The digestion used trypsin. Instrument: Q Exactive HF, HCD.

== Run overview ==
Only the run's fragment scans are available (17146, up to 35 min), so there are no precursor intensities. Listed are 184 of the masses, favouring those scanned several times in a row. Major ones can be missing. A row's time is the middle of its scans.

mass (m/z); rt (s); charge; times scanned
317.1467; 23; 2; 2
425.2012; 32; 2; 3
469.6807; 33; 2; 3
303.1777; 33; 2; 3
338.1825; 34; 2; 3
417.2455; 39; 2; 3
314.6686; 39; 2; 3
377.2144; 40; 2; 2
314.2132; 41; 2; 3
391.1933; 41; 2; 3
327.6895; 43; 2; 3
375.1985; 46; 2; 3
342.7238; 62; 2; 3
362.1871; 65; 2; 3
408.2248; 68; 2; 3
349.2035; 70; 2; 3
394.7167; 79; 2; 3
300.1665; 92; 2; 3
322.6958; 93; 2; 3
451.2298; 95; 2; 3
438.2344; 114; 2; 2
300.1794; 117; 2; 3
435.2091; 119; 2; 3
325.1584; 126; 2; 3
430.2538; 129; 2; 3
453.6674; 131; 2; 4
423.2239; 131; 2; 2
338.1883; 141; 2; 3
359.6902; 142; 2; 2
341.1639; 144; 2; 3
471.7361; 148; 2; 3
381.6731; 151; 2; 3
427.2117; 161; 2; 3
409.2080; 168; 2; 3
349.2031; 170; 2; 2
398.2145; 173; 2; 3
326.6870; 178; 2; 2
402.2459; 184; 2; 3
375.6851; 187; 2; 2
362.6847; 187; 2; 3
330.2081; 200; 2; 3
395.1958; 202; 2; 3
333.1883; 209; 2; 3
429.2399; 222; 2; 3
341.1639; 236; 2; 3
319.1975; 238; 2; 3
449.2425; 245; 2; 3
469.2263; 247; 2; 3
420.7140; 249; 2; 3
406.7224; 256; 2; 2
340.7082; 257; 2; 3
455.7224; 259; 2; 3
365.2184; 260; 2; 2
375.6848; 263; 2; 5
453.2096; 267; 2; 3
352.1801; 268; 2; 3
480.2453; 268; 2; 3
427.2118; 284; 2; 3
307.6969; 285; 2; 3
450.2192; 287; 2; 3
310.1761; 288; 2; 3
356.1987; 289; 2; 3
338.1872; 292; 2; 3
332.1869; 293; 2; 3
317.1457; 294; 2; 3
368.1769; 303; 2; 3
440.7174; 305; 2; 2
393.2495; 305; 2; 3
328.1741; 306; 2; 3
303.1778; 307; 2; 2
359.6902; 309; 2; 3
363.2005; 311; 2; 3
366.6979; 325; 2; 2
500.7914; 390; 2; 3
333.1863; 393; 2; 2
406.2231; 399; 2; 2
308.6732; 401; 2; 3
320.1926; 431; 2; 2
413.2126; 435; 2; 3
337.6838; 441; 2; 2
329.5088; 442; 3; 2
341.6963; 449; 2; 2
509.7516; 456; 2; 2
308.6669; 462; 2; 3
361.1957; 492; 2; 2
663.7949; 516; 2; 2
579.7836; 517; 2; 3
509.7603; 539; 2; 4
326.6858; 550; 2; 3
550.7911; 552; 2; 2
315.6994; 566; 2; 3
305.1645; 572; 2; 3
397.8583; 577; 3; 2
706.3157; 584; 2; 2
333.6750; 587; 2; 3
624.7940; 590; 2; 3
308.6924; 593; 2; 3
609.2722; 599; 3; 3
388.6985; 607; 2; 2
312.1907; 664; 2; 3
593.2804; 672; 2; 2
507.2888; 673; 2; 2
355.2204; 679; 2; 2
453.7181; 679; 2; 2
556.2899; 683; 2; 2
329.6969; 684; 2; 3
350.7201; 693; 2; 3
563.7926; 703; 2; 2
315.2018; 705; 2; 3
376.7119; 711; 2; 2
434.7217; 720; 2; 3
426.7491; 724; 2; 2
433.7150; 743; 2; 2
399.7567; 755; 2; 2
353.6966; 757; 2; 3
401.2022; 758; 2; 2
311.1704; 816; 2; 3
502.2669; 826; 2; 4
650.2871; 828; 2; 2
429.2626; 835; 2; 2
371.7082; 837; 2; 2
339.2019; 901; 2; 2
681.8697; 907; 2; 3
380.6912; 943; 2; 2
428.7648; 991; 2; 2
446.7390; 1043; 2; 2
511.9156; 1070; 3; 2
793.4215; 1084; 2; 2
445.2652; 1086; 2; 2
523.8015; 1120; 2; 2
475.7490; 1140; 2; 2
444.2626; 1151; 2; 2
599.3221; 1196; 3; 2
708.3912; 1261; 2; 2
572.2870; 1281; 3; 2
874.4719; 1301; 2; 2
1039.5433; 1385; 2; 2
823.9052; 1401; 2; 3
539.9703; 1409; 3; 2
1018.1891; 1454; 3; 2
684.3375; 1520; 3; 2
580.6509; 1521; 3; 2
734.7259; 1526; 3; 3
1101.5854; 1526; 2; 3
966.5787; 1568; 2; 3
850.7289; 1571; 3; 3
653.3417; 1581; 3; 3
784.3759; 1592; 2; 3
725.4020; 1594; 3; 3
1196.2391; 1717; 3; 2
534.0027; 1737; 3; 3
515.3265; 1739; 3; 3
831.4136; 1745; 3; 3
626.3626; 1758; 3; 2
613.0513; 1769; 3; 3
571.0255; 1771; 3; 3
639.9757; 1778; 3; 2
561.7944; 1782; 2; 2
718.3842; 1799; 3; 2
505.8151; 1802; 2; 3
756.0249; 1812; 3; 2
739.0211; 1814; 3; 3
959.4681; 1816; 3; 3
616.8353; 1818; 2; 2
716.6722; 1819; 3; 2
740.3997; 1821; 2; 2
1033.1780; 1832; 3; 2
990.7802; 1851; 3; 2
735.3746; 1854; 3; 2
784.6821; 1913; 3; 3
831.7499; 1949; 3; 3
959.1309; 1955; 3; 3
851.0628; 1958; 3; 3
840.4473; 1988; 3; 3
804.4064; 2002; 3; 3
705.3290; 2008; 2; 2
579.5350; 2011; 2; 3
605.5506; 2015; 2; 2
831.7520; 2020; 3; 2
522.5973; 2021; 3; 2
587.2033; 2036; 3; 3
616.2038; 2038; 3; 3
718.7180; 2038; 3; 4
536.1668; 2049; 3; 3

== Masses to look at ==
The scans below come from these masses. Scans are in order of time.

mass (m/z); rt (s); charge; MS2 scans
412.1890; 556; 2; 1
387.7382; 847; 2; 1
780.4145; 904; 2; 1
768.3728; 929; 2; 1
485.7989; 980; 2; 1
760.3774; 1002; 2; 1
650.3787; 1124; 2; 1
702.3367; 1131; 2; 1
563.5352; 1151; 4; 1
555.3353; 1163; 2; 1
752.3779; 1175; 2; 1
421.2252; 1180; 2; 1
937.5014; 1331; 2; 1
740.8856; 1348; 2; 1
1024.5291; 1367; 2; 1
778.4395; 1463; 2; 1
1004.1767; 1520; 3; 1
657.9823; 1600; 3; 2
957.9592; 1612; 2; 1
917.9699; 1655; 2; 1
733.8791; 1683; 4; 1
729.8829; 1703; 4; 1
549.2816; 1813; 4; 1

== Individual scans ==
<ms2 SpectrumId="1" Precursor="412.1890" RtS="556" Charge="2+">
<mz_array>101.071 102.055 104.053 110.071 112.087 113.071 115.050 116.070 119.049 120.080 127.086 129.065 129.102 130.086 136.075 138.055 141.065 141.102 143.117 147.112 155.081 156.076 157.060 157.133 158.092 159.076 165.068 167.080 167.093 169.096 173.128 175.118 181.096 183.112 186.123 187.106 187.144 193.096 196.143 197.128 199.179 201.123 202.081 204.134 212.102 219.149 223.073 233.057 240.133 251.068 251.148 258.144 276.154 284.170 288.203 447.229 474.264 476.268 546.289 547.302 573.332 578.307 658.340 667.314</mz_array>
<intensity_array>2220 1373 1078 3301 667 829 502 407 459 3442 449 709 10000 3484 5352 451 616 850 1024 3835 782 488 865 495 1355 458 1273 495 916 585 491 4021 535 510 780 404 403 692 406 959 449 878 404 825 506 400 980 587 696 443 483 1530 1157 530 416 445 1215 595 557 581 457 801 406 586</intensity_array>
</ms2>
Candidates, best first: no reliable match

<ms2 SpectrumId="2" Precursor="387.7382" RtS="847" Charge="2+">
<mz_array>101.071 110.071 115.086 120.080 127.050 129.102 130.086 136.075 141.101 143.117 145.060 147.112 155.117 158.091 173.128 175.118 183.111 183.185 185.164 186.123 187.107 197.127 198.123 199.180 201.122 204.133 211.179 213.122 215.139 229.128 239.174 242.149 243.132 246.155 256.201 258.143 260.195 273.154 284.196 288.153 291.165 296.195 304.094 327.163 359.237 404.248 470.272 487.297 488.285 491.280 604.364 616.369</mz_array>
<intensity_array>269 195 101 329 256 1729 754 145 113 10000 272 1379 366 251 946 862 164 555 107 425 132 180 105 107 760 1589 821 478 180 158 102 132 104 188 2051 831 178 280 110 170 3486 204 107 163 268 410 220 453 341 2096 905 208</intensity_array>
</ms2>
Candidates, best first: {"(+57.02)-LLSISGK": "85%", "anything else": "15%"}
Annotated peaks:
* 127.050 = int. SG-H2O
* 129.102 = y1-H2O
* 130.086 = y1-NH3
* 143.117 = a1
* 145.060 = int. SG
* 147.112 = y1
* 173.128 = int. LS-CO
* 183.111 = int. LS-H2O
* 186.123 = y2-H2O
* 187.107 = y2-NH3
* 201.122 = int. LS
* 204.133 = y2
* 256.201 = a2
* 258.143 = int. ISG
* 273.154 = y3-H2O
* 284.196 = b2
* 288.153 = int. SIS
* 291.165 = y3
* 404.248 = y4
* 491.280 = y5
* 604.364 = y6

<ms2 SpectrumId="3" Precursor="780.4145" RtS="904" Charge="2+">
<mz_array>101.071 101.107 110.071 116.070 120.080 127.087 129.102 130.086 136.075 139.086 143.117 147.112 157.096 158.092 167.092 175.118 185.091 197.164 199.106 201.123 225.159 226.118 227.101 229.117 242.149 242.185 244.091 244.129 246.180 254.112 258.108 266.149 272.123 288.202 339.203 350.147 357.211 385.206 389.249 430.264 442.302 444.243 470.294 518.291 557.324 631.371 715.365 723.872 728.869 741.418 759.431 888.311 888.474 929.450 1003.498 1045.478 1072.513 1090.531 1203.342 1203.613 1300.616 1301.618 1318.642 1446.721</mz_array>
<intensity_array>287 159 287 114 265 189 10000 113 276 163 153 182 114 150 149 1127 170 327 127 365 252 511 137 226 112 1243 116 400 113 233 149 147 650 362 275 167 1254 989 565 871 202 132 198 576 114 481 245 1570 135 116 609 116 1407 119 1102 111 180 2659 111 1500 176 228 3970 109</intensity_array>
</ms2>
Candidates, best first: {"IKDLSDEQIETLR": "99%"}
Annotated peaks:
* 101.071 = imm. Q
* 101.107 = imm. K
* 158.092 = y1-NH3
* 175.118 = y1
* 201.123 = int. LS
* 225.159 = b2-NH3
* 229.117 = int. DL
* 242.149 = int. QI
* 242.185 = b2
* 244.129 = int. KD
* 258.108 = int. EQ
* 288.202 = y2
* 339.203 = b3-H2O
* 357.211 = b3
* 389.249 = y3
* 442.302 = a4
* 444.243 = int. KDLS
* 470.294 = b4
* 518.291 = y4
* 557.324 = b5
* 631.371 = y5
* 715.365 = y12-NH3++
* 723.872 = y12++
* 741.418 = y6-H2O
* 759.431 = y6
* 888.474 = y7
* 929.450 = b8
* 1003.498 = y8
* 1072.513 = y9-H2O
* 1090.531 = y9
* 1203.613 = y10
* 1300.616 = y11-H2O
* 1301.618 = y11-NH3
* 1318.642 = y11
* 1446.721 = y12

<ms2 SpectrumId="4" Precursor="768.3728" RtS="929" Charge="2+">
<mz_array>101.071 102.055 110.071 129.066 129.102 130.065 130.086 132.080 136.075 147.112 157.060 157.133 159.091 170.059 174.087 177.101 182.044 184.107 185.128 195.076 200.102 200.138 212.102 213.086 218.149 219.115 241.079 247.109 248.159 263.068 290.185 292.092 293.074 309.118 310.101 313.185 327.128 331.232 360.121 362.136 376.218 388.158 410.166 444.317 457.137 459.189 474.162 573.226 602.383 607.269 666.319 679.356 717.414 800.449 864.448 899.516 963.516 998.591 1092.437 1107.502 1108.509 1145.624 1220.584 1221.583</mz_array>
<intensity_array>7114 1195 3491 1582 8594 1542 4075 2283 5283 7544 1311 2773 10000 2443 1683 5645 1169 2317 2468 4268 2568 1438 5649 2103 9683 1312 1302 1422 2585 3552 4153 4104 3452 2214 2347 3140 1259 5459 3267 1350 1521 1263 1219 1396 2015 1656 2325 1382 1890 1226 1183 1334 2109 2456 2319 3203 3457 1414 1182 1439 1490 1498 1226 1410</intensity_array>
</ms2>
Candidates, best first: {"NPDM(+15.99)VVM(+15.99)DSAIIAK": "99%"}
Annotated peaks:
* 129.102 = y1-H2O
* 130.086 = y1-NH3
* 147.112 = y1
* 184.107 = a2
* 195.076 = b2-NH3
* 200.138 = y2-H2O
* 212.102 = b2
* 218.149 = y2
* 309.118 = b3-H2O
* 310.101 = b3-NH3
* 327.128 = b3
* 331.232 = y3
* 360.121 = int. PDM(+15.99)
* 362.136 = int. DM(+15.99)V
* 410.166 = b4-CH4SO
* 444.317 = y4
* 457.137 = b4-NH3
* 459.189 = int. PDM(+15.99)V
* 474.162 = b4
* 573.226 = b5
* 602.383 = y6
* 717.414 = y7
* 800.449 = y8-CH4SO
* 864.448 = y8
* 899.516 = y9-CH4SO
* 963.516 = y9
* 1092.437 = b10
* 1145.624 = y11-CH4SO

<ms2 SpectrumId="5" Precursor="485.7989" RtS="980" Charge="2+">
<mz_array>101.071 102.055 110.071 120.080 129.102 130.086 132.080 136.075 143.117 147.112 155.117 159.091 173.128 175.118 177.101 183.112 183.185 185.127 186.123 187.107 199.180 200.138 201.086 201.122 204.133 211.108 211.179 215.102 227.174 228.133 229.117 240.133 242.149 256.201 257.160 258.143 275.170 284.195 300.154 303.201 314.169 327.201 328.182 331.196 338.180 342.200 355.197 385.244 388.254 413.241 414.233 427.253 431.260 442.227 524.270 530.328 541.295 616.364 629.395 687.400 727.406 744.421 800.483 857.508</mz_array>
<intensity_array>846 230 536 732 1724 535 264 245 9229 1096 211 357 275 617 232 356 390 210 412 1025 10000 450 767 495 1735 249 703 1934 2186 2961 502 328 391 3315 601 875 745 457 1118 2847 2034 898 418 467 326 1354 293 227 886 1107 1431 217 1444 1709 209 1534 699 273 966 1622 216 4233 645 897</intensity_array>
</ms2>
Candidates, best first: {"LLDVVQVGK": "99%"}
Annotated peaks:
* 101.071 = imm. Q
* 129.102 = y1-H2O
* 130.086 = y1-NH3
* 147.112 = y1
* 186.123 = y2-H2O
* 187.107 = y2-NH3
* 199.180 = a2
* 200.138 = int. VQ-CO
* 201.122 = int. LD-CO
* 204.133 = y2
* 215.102 = int. DV
* 227.174 = b2
* 228.133 = int. VQ
* 229.117 = int. LD
* 303.201 = y3
* 314.169 = int. DVV
* 327.201 = int. VVQ
* 342.200 = b3
* 414.233 = y4-NH3
* 427.253 = int. LDVV
* 431.260 = y4
* 442.227 = int. DVVQ
* 530.328 = y5
* 629.395 = y6
* 744.421 = y7
* 857.508 = y8

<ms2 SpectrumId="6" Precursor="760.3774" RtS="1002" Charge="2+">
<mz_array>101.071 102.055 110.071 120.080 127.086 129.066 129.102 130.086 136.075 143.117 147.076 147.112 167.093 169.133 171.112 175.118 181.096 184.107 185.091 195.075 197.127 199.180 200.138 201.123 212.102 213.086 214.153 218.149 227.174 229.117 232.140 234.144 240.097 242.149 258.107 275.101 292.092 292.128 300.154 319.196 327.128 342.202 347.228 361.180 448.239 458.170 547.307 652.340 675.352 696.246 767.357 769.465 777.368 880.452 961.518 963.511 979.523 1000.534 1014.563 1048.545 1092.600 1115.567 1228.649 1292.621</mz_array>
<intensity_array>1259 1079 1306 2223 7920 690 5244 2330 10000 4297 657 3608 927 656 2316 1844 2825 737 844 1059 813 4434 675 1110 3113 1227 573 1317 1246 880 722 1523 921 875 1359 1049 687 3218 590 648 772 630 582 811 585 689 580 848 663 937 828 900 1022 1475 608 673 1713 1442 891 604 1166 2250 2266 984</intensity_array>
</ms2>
Against scan 4, this peptide measures about 15.99 Da lighter. Recurring here: that scan's b2, b3, y1, y2 and y9. Moved by the same mass: that scan's b4 to 458.170.
Candidates, best first: {"NPDMVVM(+15.99)DSAIIAK": "90%"}
Annotated peaks:
* 129.102 = y1-H2O
* 130.086 = y1-NH3
* 147.112 = y1
* 184.107 = a2
* 195.075 = b2-NH3
* 200.138 = y2-H2O
* 201.123 = y2-NH3
* 212.102 = b2
* 218.149 = y2
* 327.128 = b3
* 458.170 = b4
* 963.511 = y9
Probable co-eluting peptide: LIDQSTAEIVETAK/2 at m/z 759.40, with b2 227.174, y3 319.196, b3 342.202, y4 448.239, y5 547.307, y9 961.518, y10 1048.545

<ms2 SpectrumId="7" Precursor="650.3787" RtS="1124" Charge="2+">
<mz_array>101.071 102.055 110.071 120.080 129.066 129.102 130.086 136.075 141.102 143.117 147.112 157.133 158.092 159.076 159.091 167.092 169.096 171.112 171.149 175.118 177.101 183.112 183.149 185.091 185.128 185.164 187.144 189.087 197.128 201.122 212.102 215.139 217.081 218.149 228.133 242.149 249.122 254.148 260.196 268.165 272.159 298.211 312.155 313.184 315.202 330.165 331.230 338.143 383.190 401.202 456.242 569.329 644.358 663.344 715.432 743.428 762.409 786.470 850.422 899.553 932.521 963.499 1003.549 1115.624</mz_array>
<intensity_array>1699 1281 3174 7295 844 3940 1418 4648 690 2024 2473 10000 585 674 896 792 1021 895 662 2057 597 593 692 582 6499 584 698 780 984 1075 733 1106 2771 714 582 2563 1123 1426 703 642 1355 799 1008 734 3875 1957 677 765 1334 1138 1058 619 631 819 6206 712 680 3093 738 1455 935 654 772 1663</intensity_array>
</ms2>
Candidates, best first: {"ALSELAPSSLALK": "99%"}
Annotated peaks:
* 102.055 = imm. E
* 129.102 = y1-H2O
* 130.086 = y1-NH3
* 147.112 = y1
* 157.133 = a2
* 185.128 = b2
* 254.148 = b3-H2O
* 260.196 = y2
* 272.159 = b3
* 298.211 = int. LAL
* 312.155 = int. LSE-H2O
* 330.165 = int. LSE
* 331.230 = y3
* 383.190 = b4-H2O
* 401.202 = b4
* 456.242 = int. PSSLA
* 569.329 = int. PSSLAL
* 715.432 = y7
* 786.470 = y8
* 899.553 = y9
* 1115.624 = y11

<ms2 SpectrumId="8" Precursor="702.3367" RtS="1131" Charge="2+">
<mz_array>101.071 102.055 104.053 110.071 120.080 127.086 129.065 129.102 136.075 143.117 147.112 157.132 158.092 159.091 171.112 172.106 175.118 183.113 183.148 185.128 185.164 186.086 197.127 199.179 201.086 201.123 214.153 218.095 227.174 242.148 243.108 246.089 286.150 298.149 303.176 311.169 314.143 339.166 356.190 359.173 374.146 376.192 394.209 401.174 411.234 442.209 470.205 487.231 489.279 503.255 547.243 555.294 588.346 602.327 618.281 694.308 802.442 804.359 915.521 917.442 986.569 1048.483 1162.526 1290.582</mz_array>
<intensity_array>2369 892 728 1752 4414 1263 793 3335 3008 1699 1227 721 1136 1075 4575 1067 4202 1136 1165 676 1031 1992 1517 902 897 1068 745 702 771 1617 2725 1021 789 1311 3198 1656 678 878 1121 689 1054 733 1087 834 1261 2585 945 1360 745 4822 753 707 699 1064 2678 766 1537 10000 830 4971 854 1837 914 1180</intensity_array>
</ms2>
Candidates, best first: {"IGANMIWDAEQR": "99%"}
Annotated peaks:
* 101.071 = imm. Q
* 102.055 = imm. E
* 104.053 = imm. M
* 129.065 = int. GA
* 143.117 = a2
* 158.092 = y1-NH3
* 159.091 = imm. W
* 171.112 = b2
* 175.118 = y1
* 186.086 = int. AN
* 201.086 = int. AE
* 214.153 = a3
* 218.095 = int. NM-CO
* 242.148 = b3
* 243.108 = int. GAN
* 246.089 = int. NM
* 286.150 = y2-NH3
* 303.176 = y2
* 339.166 = b4-NH3
* 356.190 = b4
* 359.173 = int. NMI
* 374.146 = int. GANM
* 470.205 = b5-NH3
* 487.231 = b5
* 503.255 = y4
* 618.281 = y5
* 804.359 = y6
* 917.442 = y7
* 1048.483 = y8
* 1162.526 = y9
* 1290.582 = y11

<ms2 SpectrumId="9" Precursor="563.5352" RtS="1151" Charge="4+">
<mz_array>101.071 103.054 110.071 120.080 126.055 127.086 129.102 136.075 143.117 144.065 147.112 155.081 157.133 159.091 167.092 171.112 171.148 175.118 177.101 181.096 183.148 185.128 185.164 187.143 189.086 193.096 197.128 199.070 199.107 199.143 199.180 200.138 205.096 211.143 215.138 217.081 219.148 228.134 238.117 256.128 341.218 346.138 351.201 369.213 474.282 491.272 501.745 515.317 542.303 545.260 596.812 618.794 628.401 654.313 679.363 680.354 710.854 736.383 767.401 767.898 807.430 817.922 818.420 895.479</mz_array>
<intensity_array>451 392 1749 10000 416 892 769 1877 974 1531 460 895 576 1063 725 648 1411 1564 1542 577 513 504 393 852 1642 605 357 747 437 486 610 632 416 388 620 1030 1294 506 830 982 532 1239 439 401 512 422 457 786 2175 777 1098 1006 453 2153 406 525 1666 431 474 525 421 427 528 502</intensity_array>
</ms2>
Candidates, best first: {"DTFVGPTLIAFSHEH(+57.02)PGAAAR": "40%", "DTFVGPTLIAFSH(+57.02)EHPGAAAR": "30%", "anything else": "30%"}
The doubt is over which residue is modified.
Annotated peaks, assuming the first:
* 110.071 = imm. H
* 120.080 = imm. F
* 127.086 = int. GP-CO
* 155.081 = int. GP
* 157.133 = int. IA-CO
* 171.112 = int. PT-CO
* 175.118 = y1
* 181.096 = int. PT-H2O
* 185.128 = int. IA
* 187.143 = int. TL-CO
* 189.086 = a2
* 197.128 = int. TL-H2O
* 199.070 = b2-H2O
* 199.107 = int. PT
* 215.138 = int. TL
* 217.081 = b2
* 238.117 = int. GPT-H2O
* 256.128 = int. GPT
* 346.138 = b3-H2O
* 369.213 = int. GPTL
* 501.745 = y9++
* 542.303 = y6
* 545.260 = y10++
* 618.794 = y11++
* 654.313 = y12++
* 710.854 = y13++
* 736.383 = y7
* 767.401 = y14++
* 767.898 = y14++ iso1
* 817.922 = y15++
* 818.420 = y15++ iso1

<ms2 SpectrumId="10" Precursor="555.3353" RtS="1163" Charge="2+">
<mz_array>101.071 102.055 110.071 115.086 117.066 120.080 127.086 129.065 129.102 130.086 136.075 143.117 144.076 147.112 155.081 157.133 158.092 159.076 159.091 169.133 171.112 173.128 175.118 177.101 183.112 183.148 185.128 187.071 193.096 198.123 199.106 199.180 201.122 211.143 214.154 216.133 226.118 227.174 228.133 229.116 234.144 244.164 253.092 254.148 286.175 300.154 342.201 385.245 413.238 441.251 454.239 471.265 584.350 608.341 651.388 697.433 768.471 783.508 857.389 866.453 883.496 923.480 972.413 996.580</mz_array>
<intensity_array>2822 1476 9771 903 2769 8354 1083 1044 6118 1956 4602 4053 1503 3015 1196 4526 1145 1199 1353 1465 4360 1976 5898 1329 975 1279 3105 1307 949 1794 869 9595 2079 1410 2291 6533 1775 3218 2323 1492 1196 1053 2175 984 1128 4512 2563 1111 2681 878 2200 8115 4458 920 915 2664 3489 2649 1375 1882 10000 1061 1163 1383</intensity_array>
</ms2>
Candidates, best first: {"ILDALLPQAR": "99%"}
Annotated peaks:
* 101.071 = imm. Q
* 158.092 = y1-NH3
* 175.118 = y1
* 199.180 = a2
* 227.174 = b2
* 300.154 = int. LDA
* 342.201 = b3
* 385.245 = a4
* 413.238 = b4
* 454.239 = y4-NH3
* 471.265 = y4
* 584.350 = y5
* 697.433 = y6
* 768.471 = y7
* 883.496 = y8
* 996.580 = y9

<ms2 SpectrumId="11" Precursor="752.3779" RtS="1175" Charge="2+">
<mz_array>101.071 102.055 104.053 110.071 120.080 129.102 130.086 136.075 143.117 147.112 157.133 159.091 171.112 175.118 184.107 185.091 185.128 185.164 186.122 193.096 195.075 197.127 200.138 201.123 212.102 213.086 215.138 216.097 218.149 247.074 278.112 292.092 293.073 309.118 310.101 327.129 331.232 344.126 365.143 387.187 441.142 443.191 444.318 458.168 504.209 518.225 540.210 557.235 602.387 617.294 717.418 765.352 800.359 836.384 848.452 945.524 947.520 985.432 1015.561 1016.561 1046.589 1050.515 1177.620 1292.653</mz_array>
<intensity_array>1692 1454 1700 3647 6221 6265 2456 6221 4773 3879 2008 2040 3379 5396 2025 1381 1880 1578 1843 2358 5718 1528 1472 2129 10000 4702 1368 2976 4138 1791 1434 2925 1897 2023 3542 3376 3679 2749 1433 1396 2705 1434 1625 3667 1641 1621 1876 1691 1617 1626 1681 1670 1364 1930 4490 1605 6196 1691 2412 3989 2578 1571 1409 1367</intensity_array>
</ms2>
Compared with scan 6, the neutral mass is about 16.00 Da lighter. Recurring here: scan 6's b2, b3, b4, y1 and y2. Moved by the same mass: that scan's y9 to 947.520.
Candidates, best first: {"NPDMVVMDSAIIAK": "99%"}
Annotated peaks:
* 104.053 = imm. M
* 129.102 = y1-H2O
* 130.086 = y1-NH3
* 147.112 = y1
* 157.133 = int. AI-CO
* 184.107 = a2
* 185.091 = int. PD-CO
* 185.128 = int. AI
* 195.075 = b2-NH3
* 200.138 = y2-H2O
* 201.123 = y2-NH3
* 212.102 = b2
* 213.086 = int. PD
* 218.149 = y2
* 247.074 = int. DM
* 309.118 = b3-H2O
* 310.101 = b3-NH3
* 327.129 = b3
* 331.232 = y3
* 344.126 = int. PDM
* 387.187 = int. DSAI
* 441.142 = b4-NH3
* 443.191 = int. PDMV
* 444.318 = y4
* 458.168 = b4
* 540.210 = b5-NH3
* 557.235 = b5
* 602.387 = y6
* 717.418 = y7
* 848.452 = y8
* 947.520 = y9
* 1046.589 = y10
* 1177.620 = y11
* 1292.653 = y12

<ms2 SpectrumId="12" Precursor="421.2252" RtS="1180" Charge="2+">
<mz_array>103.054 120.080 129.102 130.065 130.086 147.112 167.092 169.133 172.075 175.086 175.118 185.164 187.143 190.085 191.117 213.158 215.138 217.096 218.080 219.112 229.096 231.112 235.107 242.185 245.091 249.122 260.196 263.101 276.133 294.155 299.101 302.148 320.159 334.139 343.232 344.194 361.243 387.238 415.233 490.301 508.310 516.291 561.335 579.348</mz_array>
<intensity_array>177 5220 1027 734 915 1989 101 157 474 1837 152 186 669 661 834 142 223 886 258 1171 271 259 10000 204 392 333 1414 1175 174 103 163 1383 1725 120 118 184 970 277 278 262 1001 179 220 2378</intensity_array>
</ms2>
Candidates, best first: {"DFAFTIK": "99%"}
Annotated peaks:
* 120.080 = imm. F
* 129.102 = y1-H2O
* 130.086 = y1-NH3
* 147.112 = y1
* 187.143 = int. TI-CO
* 191.117 = int. FA-CO
* 215.138 = int. TI
* 219.112 = int. FA
* 231.112 = int. FT-H2O
* 235.107 = a2
* 242.185 = y2-H2O
* 245.091 = b2-H2O
* 249.122 = int. FT
* 260.196 = y2
* 263.101 = b2
* 302.148 = int. AFT-H2O
* 320.159 = int. AFT
* 334.139 = b3
* 343.232 = y3-H2O
* 361.243 = y3
* 490.301 = y4-H2O
* 508.310 = y4
* 561.335 = y5-H2O
* 579.348 = y5

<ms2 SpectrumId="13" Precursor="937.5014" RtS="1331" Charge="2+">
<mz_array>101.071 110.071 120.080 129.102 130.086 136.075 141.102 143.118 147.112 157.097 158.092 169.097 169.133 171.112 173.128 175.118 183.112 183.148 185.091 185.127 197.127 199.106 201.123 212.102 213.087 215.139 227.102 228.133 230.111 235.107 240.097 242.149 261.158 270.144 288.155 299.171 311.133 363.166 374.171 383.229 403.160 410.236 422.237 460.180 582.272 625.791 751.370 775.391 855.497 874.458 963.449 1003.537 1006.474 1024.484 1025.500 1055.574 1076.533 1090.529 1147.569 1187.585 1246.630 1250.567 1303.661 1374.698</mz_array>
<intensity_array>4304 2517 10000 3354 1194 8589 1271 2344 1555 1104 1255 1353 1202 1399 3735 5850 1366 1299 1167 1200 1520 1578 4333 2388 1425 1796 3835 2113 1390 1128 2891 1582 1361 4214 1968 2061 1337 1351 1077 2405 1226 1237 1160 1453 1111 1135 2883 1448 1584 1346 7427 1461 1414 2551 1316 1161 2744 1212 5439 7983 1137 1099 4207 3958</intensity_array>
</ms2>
Candidates, best first: {"SLSIVAGVALPDNVEAYR": "99%"}
Annotated peaks:
* 136.075 = imm. Y
* 158.092 = y1-NH3
* 173.128 = a2
* 175.118 = y1
* 183.112 = b2-H2O
* 201.123 = b2
* 228.133 = int. VAG
* 270.144 = b3-H2O
* 288.155 = b3
* 299.171 = int. AGVA
* 383.229 = b4-H2O
* 751.370 = y6
* 963.449 = y8
* 1076.533 = y9
* 1147.569 = y10
* 1246.630 = y11
* 1303.661 = y12
* 1374.698 = y13

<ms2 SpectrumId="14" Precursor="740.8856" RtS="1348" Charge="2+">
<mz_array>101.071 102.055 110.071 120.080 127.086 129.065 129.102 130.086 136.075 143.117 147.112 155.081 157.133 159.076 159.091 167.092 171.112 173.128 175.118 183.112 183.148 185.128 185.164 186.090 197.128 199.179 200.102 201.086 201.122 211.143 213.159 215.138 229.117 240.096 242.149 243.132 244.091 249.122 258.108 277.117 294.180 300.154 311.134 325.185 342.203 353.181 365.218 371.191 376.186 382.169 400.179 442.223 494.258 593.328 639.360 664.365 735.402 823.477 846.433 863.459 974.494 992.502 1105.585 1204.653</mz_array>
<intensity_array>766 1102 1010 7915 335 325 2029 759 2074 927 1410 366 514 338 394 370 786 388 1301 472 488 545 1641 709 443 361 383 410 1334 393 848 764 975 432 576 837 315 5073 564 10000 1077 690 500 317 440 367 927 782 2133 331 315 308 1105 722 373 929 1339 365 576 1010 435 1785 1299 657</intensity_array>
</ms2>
Candidates, best first: {"FEVLEQAAVEAFK": "99%"}
Annotated peaks:
* 101.071 = imm. Q
* 102.055 = imm. E
* 120.080 = imm. F
* 129.102 = y1-H2O
* 130.086 = y1-NH3
* 143.117 = int. AV-CO
* 147.112 = y1
* 171.112 = int. AV
* 185.164 = int. VL-CO
* 200.102 = int. QA
* 201.086 = int. EA
* 201.122 = int. EV-CO
* 213.159 = int. VL
* 215.138 = int. LE-CO
* 229.117 = int. EV
* 240.096 = int. EQ-H2O
* 242.149 = int. AAV
* 243.132 = int. LE
* 249.122 = a2
* 258.108 = int. EQ
* 277.117 = b2
* 294.180 = y2
* 300.154 = int. AVE
* 342.203 = int. EVL
* 353.181 = int. LEQ-H2O
* 365.218 = y3
* 371.191 = int. LEQ
* 376.186 = b3
* 400.179 = int. EQAA
* 494.258 = y4
* 593.328 = y5
* 664.365 = y6
* 735.402 = y7
* 846.433 = y8-NH3
* 863.459 = y8
* 974.494 = y9-H2O
* 992.502 = y9
* 1105.585 = y10
* 1204.653 = y11

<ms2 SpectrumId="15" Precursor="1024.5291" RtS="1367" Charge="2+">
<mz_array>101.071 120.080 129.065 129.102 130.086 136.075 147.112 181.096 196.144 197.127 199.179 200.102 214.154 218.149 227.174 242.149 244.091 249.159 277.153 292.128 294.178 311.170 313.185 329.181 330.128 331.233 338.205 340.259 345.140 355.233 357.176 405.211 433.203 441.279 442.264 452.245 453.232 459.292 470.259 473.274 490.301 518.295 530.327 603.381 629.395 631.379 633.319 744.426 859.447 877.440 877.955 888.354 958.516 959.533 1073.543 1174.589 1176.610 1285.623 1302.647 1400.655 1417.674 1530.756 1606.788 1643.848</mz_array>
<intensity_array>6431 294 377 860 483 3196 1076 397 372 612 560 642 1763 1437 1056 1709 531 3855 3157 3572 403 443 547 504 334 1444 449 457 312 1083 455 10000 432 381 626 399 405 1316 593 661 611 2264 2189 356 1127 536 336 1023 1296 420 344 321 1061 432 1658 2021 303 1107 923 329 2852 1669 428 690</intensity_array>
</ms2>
Candidates, best first: {"IYQLLDQTDVDDVAQLAK": "99%"}
Annotated peaks:
* 101.071 = imm. Q
* 129.102 = y1-H2O
* 130.086 = y1-NH3
* 136.075 = imm. Y
* 147.112 = y1
* 199.179 = int. LL-CO
* 200.102 = int. AQ
* 214.154 = int. QL-CO
* 218.149 = y2
* 227.174 = int. LL
* 242.149 = int. QL
* 244.091 = int. DQ
* 249.159 = a2
* 277.153 = b2
* 292.128 = int. YQ
* 313.185 = int. AQL
* 330.128 = int. DVD
* 331.233 = y3
* 345.140 = int. DQT
* 355.233 = int. QLL
* 357.176 = int. LDQ
* 405.211 = b3
* 441.279 = y4-H2O
* 442.264 = y4-NH3
* 459.292 = y4
* 470.259 = int. QLLD
* 490.301 = a4
* 518.295 = b4
* 530.327 = y5
* 603.381 = a5
* 629.395 = y6
* 631.379 = b5
* 744.426 = y7
* 859.447 = y8
* 877.440 = y16-H2O++
* 958.516 = y9
* 1073.543 = y10
* 1174.589 = y11
* 1285.623 = y12-NH3
* 1302.647 = y12
* 1400.655 = y13-NH3
* 1417.674 = y13
* 1530.756 = y14
* 1643.848 = y15

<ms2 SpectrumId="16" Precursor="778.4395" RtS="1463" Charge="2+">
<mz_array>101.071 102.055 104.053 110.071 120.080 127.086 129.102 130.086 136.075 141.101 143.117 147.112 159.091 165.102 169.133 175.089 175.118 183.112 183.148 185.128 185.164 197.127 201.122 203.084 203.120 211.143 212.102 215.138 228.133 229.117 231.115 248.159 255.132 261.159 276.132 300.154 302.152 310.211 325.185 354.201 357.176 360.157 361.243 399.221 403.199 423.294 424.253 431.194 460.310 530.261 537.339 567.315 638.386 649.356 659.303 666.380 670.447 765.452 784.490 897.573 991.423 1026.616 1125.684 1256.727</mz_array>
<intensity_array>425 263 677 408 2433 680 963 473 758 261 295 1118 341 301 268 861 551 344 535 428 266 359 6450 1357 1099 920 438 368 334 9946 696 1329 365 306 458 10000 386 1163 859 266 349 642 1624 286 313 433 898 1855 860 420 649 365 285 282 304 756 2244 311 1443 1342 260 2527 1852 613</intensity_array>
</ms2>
Candidates, best first: {"DLAMVEINPLVITK": "99%"}
Annotated peaks:
* 102.055 = imm. E
* 104.053 = imm. M
* 129.102 = y1-H2O
* 130.086 = y1-NH3
* 147.112 = y1
* 175.089 = int. AM-CO
* 183.148 = int. PL-CO
* 185.128 = int. LA
* 197.127 = int. IT-H2O
* 201.122 = a2
* 203.084 = int. AM
* 203.120 = int. MV-CO
* 211.143 = int. PL
* 212.102 = int. NP
* 215.138 = int. IT
* 228.133 = int. IN
* 229.117 = b2
* 231.115 = int. MV
* 248.159 = y2
* 300.154 = b3
* 302.152 = int. AMV
* 310.211 = int. PLV
* 325.185 = int. INP
* 357.176 = int. EIN
* 360.157 = int. MVE
* 361.243 = y3
* 403.199 = a4
* 423.294 = int. PLVI
* 424.253 = int. NPLV
* 431.194 = b4
* 460.310 = y4
* 530.261 = b5
* 659.303 = b6
* 670.447 = y6
* 784.490 = y7
* 897.573 = y8
* 1026.616 = y9
* 1125.684 = y10
* 1256.727 = y11

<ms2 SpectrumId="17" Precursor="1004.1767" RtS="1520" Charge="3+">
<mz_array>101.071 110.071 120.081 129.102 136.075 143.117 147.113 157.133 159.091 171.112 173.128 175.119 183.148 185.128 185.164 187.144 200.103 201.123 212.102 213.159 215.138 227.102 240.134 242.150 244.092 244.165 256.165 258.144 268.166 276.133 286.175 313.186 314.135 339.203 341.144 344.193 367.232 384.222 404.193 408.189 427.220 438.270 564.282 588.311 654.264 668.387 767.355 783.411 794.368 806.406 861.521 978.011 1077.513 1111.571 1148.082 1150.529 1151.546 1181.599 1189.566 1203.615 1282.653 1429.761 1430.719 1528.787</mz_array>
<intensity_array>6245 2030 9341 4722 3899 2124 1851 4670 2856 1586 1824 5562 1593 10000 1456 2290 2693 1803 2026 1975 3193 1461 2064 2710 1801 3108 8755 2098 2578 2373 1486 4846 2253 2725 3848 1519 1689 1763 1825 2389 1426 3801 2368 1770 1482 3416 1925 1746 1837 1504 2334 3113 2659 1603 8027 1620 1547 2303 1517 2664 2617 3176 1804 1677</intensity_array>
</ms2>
Candidates, best first: {"ALQAGFQPGGEPSEIVFTADVLDHATLAR": "90%"}
Annotated peaks:
* 101.071 = imm. Q
* 110.071 = imm. H
* 120.081 = imm. F
* 157.133 = a2
* 175.119 = y1
* 185.128 = b2
* 212.102 = int. PGG
* 244.092 = int. GGE
* 268.166 = int. ATL-H2O
* 276.133 = int. AGF
* 286.175 = int. ATL
* 313.186 = b3
* 314.135 = int. EPS
* 341.144 = int. PGGE
* 384.222 = b4
* 404.193 = int. QAGF
* 427.220 = int. PSEI
* 588.311 = b6
* 668.387 = y6
* 783.411 = y7
* 978.011 = y18++
* 1148.082 = y22++
* 1203.615 = y23-NH3++
* 1282.653 = y12
* 1429.761 = y13
* 1528.787 = y14

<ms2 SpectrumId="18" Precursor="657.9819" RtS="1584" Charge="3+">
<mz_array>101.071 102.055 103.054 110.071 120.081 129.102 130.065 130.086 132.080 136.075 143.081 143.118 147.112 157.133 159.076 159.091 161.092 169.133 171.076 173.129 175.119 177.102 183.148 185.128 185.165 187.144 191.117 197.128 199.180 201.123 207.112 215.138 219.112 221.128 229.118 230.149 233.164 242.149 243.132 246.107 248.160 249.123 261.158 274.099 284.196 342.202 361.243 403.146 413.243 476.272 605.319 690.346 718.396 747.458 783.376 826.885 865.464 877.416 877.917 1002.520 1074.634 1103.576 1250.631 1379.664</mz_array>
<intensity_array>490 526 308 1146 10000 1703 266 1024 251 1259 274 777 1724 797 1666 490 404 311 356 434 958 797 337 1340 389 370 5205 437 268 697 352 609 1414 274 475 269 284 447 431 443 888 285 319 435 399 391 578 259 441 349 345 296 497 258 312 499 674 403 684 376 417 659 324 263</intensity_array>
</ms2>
Candidates, best first: {"AFTSE(+57.02)EFTHFLEDLTK": "80%", "AFTSEE(+57.02)FTHFLEDLTK": "5%"}
The doubt is over which residue is modified.
Annotated peaks, assuming the first:
* 102.055 = imm. E
* 110.071 = imm. H
* 120.081 = imm. F
* 129.102 = y1-H2O
* 130.086 = y1-NH3
* 147.112 = y1
* 187.144 = int. LT-CO
* 191.117 = a2
* 197.128 = int. LT-H2O
* 201.123 = int. DL-CO
* 215.138 = int. LT
* 219.112 = b2
* 221.128 = int. FT-CO
* 229.118 = int. DL
* 230.149 = y2-H2O
* 233.164 = int. FL-CO
* 243.132 = int. LE
* 248.160 = y2
* 249.123 = int. FT
* 261.158 = int. FL
* 361.243 = y3
* 403.146 = int. SE(+57.02)E
* 476.272 = y4
* 605.319 = y5
* 690.346 = y11++
* 718.396 = y6
* 783.376 = y12++
* 826.885 = y13++
* 865.464 = y7
* 877.416 = y14++
* 877.917 = y14++ iso1
* 1002.520 = y8
* 1103.576 = y9
* 1250.631 = y10
* 1379.664 = y11

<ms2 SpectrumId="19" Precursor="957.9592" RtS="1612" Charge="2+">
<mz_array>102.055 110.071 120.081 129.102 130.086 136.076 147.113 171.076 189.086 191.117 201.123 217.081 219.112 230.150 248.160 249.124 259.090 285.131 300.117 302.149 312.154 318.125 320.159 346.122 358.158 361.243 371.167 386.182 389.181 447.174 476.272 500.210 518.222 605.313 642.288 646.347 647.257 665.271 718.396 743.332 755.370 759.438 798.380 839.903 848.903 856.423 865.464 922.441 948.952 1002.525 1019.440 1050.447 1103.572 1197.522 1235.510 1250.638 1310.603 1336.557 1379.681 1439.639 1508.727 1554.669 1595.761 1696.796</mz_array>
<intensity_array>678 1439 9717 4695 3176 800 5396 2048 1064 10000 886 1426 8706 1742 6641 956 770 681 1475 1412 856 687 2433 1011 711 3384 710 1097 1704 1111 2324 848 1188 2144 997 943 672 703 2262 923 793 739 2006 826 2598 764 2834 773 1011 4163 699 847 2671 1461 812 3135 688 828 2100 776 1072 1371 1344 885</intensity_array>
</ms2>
Candidates, best first: {"AFTSEEFTHFLEDLTK": "99%"}
Annotated peaks:
* 102.055 = imm. E
* 110.071 = imm. H
* 120.081 = imm. F
* 129.102 = y1-H2O
* 130.086 = y1-NH3
* 147.113 = y1
* 171.076 = int. TS-H2O
* 189.086 = int. TS
* 191.117 = a2
* 217.081 = int. SE
* 219.112 = b2
* 230.150 = y2-H2O
* 248.160 = y2
* 249.124 = int. FT
* 259.090 = int. EE
* 285.131 = int. HF
* 302.149 = b3-H2O
* 320.159 = b3
* 346.122 = int. SEE
* 358.158 = int. LED
* 361.243 = y3
* 386.182 = int. FTH
* 389.181 = b4-H2O
* 447.174 = int. TSEE
* 476.272 = y4
* 518.222 = b5-H2O
* 605.313 = y5
* 665.271 = b6
* 718.396 = y6
* 798.380 = y13++
* 839.903 = y14-H2O++
* 848.903 = y14++
* 865.464 = y7
* 922.441 = y15++
* 948.952 = precursor-H2O++
* 1002.525 = y8
* 1050.447 = b9
* 1103.572 = y9
* 1197.522 = b10
* 1250.638 = y10
* 1310.603 = b11
* 1379.681 = y11
* 1439.639 = b12
* 1508.727 = y12
* 1554.669 = b13
* 1595.761 = y13
* 1696.796 = y14

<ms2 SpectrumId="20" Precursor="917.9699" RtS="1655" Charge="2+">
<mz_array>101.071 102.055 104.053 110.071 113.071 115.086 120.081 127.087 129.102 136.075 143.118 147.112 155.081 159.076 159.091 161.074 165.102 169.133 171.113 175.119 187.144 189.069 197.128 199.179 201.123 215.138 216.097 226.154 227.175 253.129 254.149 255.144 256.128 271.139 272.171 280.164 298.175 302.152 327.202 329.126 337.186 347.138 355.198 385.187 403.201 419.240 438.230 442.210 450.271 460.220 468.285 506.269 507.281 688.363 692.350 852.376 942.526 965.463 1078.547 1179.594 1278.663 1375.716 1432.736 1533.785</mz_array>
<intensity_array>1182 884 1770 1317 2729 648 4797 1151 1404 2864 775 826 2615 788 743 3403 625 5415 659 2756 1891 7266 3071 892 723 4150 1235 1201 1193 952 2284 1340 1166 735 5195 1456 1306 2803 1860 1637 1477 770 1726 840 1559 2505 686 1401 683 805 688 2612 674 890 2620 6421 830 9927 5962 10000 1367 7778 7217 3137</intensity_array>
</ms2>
Candidates, best first: {"GMLTGPVTILC(+57.02)WSFPR": "99%"}
Annotated peaks:
* 104.053 = imm. M
* 120.081 = imm. F
* 127.087 = int. GP-CO
* 155.081 = int. GP
* 159.076 = int. TG
* 159.091 = imm. W
* 161.074 = a2
* 169.133 = int. PV-CO
* 175.119 = y1
* 187.144 = int. LT-CO
* 189.069 = b2
* 197.128 = int. PV
* 199.179 = int. IL-CO
* 201.123 = int. VT
* 215.138 = int. LT
* 227.175 = int. IL
* 254.149 = int. GPV
* 255.144 = y2-NH3
* 256.128 = int. TGP
* 272.171 = y2
* 280.164 = int. PVT-H2O
* 298.175 = int. PVT
* 302.152 = b3
* 355.198 = int. TGPV
* 385.187 = b4-H2O
* 403.201 = b4
* 419.240 = y3
* 442.210 = b5-H2O
* 460.220 = b5
* 506.269 = y4
* 688.363 = y11++
* 692.350 = y5
* 852.376 = y6
* 965.463 = y7
* 1078.547 = y8
* 1179.594 = y9
* 1278.663 = y10
* 1375.716 = y11
* 1432.736 = y12
* 1533.785 = y13

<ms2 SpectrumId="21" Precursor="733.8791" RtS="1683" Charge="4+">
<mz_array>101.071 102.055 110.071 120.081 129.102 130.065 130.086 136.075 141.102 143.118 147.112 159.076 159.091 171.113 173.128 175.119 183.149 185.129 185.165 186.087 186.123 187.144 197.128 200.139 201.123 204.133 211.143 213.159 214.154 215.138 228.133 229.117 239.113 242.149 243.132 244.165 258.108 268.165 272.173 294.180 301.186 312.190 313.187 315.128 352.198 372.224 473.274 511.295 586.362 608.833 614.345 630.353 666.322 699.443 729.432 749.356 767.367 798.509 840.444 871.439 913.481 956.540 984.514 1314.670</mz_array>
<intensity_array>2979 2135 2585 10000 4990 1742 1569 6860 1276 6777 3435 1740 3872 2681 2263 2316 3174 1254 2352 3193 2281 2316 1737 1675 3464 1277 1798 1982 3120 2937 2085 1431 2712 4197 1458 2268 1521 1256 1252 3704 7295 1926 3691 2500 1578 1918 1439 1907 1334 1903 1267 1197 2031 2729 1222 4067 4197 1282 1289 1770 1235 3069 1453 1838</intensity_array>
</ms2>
Candidates, best first: {"THLQDATPLTLGQEISGWAAM(+15.99)LAHNLK": "90%"}
Annotated peaks:
* 101.071 = imm. Q
* 102.055 = imm. E
* 110.071 = imm. H
* 129.102 = y1-H2O
* 130.086 = y1-NH3
* 147.112 = y1
* 159.091 = imm. W
* 239.113 = b2
* 294.180 = int. TPL-H2O
* 312.190 = int. TPL
* 315.128 = int. QDA
* 352.198 = b3
* 511.295 = y4
* 666.322 = b6
* 749.356 = b7-H2O
* 767.367 = b7
* 871.439 = y16++
* 913.481 = y8
* 984.514 = y9
* 1314.670 = y12

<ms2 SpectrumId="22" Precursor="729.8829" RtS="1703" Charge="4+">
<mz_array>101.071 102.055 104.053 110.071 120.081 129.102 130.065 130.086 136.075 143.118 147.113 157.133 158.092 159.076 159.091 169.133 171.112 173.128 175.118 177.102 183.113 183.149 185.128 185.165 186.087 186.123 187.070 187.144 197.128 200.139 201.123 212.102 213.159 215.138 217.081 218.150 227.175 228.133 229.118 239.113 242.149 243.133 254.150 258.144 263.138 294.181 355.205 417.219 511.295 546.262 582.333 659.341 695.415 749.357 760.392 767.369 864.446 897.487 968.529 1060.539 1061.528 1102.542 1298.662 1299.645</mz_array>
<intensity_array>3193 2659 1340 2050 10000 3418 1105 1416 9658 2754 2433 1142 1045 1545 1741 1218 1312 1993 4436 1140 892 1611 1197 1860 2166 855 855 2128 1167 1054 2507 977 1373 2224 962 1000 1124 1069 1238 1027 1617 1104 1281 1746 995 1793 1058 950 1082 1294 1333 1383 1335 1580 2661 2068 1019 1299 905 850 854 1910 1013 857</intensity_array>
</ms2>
Relative to scan 21, the neutral mass is about 15.98 Da lighter. Recurring here: scan 21's b2, b7, y1 and y4. Moved by the same mass: that scan's y8 to 897.487, y9 to 968.529, y12 to 1298.662.
Candidates, best first: {"THLQDATPLTLGQEISGWAAMLAHNLK": "90%"}
Annotated peaks:
* 101.071 = imm. Q
* 102.055 = imm. E
* 104.053 = imm. M
* 110.071 = imm. H
* 129.102 = y1-H2O
* 130.086 = y1-NH3
* 147.113 = y1
* 159.091 = imm. W
* 239.113 = b2
* 258.144 = int. ISG
* 511.295 = y4
* 582.333 = y5
* 695.415 = y6
* 749.357 = b7-H2O
* 767.369 = b7
* 897.487 = y8
* 968.529 = y9
* 1060.539 = b10-H2O
* 1061.528 = b10-NH3
* 1102.542 = b21-H2O++
* 1298.662 = y12

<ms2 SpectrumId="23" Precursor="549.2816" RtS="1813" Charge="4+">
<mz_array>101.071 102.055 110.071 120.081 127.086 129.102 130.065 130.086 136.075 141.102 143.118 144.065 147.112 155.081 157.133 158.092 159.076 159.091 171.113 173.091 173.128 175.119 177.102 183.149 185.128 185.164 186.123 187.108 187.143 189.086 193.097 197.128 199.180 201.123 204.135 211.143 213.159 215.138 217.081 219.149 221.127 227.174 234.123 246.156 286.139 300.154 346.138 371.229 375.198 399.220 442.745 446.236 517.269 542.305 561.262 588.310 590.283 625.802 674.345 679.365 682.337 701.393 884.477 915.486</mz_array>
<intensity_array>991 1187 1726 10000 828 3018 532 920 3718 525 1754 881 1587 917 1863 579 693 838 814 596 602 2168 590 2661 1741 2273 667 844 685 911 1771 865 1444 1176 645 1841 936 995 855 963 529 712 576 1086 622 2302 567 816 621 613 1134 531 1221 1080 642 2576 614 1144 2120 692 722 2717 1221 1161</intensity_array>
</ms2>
Candidates, best first: {"DTFVGPTLIAFSHEHPGAAAR": "90%"}
Annotated peaks:
* 102.055 = imm. E
* 110.071 = imm. H
* 120.081 = imm. F
* 158.092 = y1-NH3
* 175.119 = y1
* 189.086 = a2
* 217.081 = b2
* 246.156 = y2
* 346.138 = b3-H2O
* 542.305 = y6
* 590.283 = y11++
* 625.802 = y12++
* 679.365 = y7
* 682.337 = y13++

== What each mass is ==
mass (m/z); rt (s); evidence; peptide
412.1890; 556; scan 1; no label
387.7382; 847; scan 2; (+57.02)-LLSISGK
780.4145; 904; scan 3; IKDLSDEQIETLR
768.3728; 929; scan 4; NPDM(+15.99)VVM(+15.99)DSAIIAK
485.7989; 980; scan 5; LLDVVQVGK
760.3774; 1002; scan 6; NPDMVVM(+15.99)DSAIIAK
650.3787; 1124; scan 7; ALSELAPSSLALK
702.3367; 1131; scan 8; IGANMIWDAEQR
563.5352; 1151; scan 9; DTFVGPTLIAFSHEH(+57.02)PGAAAR (only a guess)
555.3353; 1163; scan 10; ILDALLPQAR
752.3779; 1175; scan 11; NPDMVVMDSAIIAK
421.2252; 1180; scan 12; DFAFTIK
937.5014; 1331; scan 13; SLSIVAGVALPDNVEAYR
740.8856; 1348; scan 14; FEVLEQAAVEAFK
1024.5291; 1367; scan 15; IYQLLDQTDVDDVAQLAK
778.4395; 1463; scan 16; DLAMVEINPLVITK
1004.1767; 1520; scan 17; ALQAGFQPGGEPSEIVFTADVLDHATLAR
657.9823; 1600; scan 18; AFTSE(+57.02)EFTHFLEDLTK (site uncertain)
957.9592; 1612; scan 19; AFTSEEFTHFLEDLTK
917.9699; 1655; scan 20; GMLTGPVTILC(+57.02)WSFPR
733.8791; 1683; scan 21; THLQDATPLTLGQEISGWAAM(+15.99)LAHNLK
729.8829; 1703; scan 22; THLQDATPLTLGQEISGWAAMLAHNLK
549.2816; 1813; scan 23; DTFVGPTLIAFSHEHPGAAAR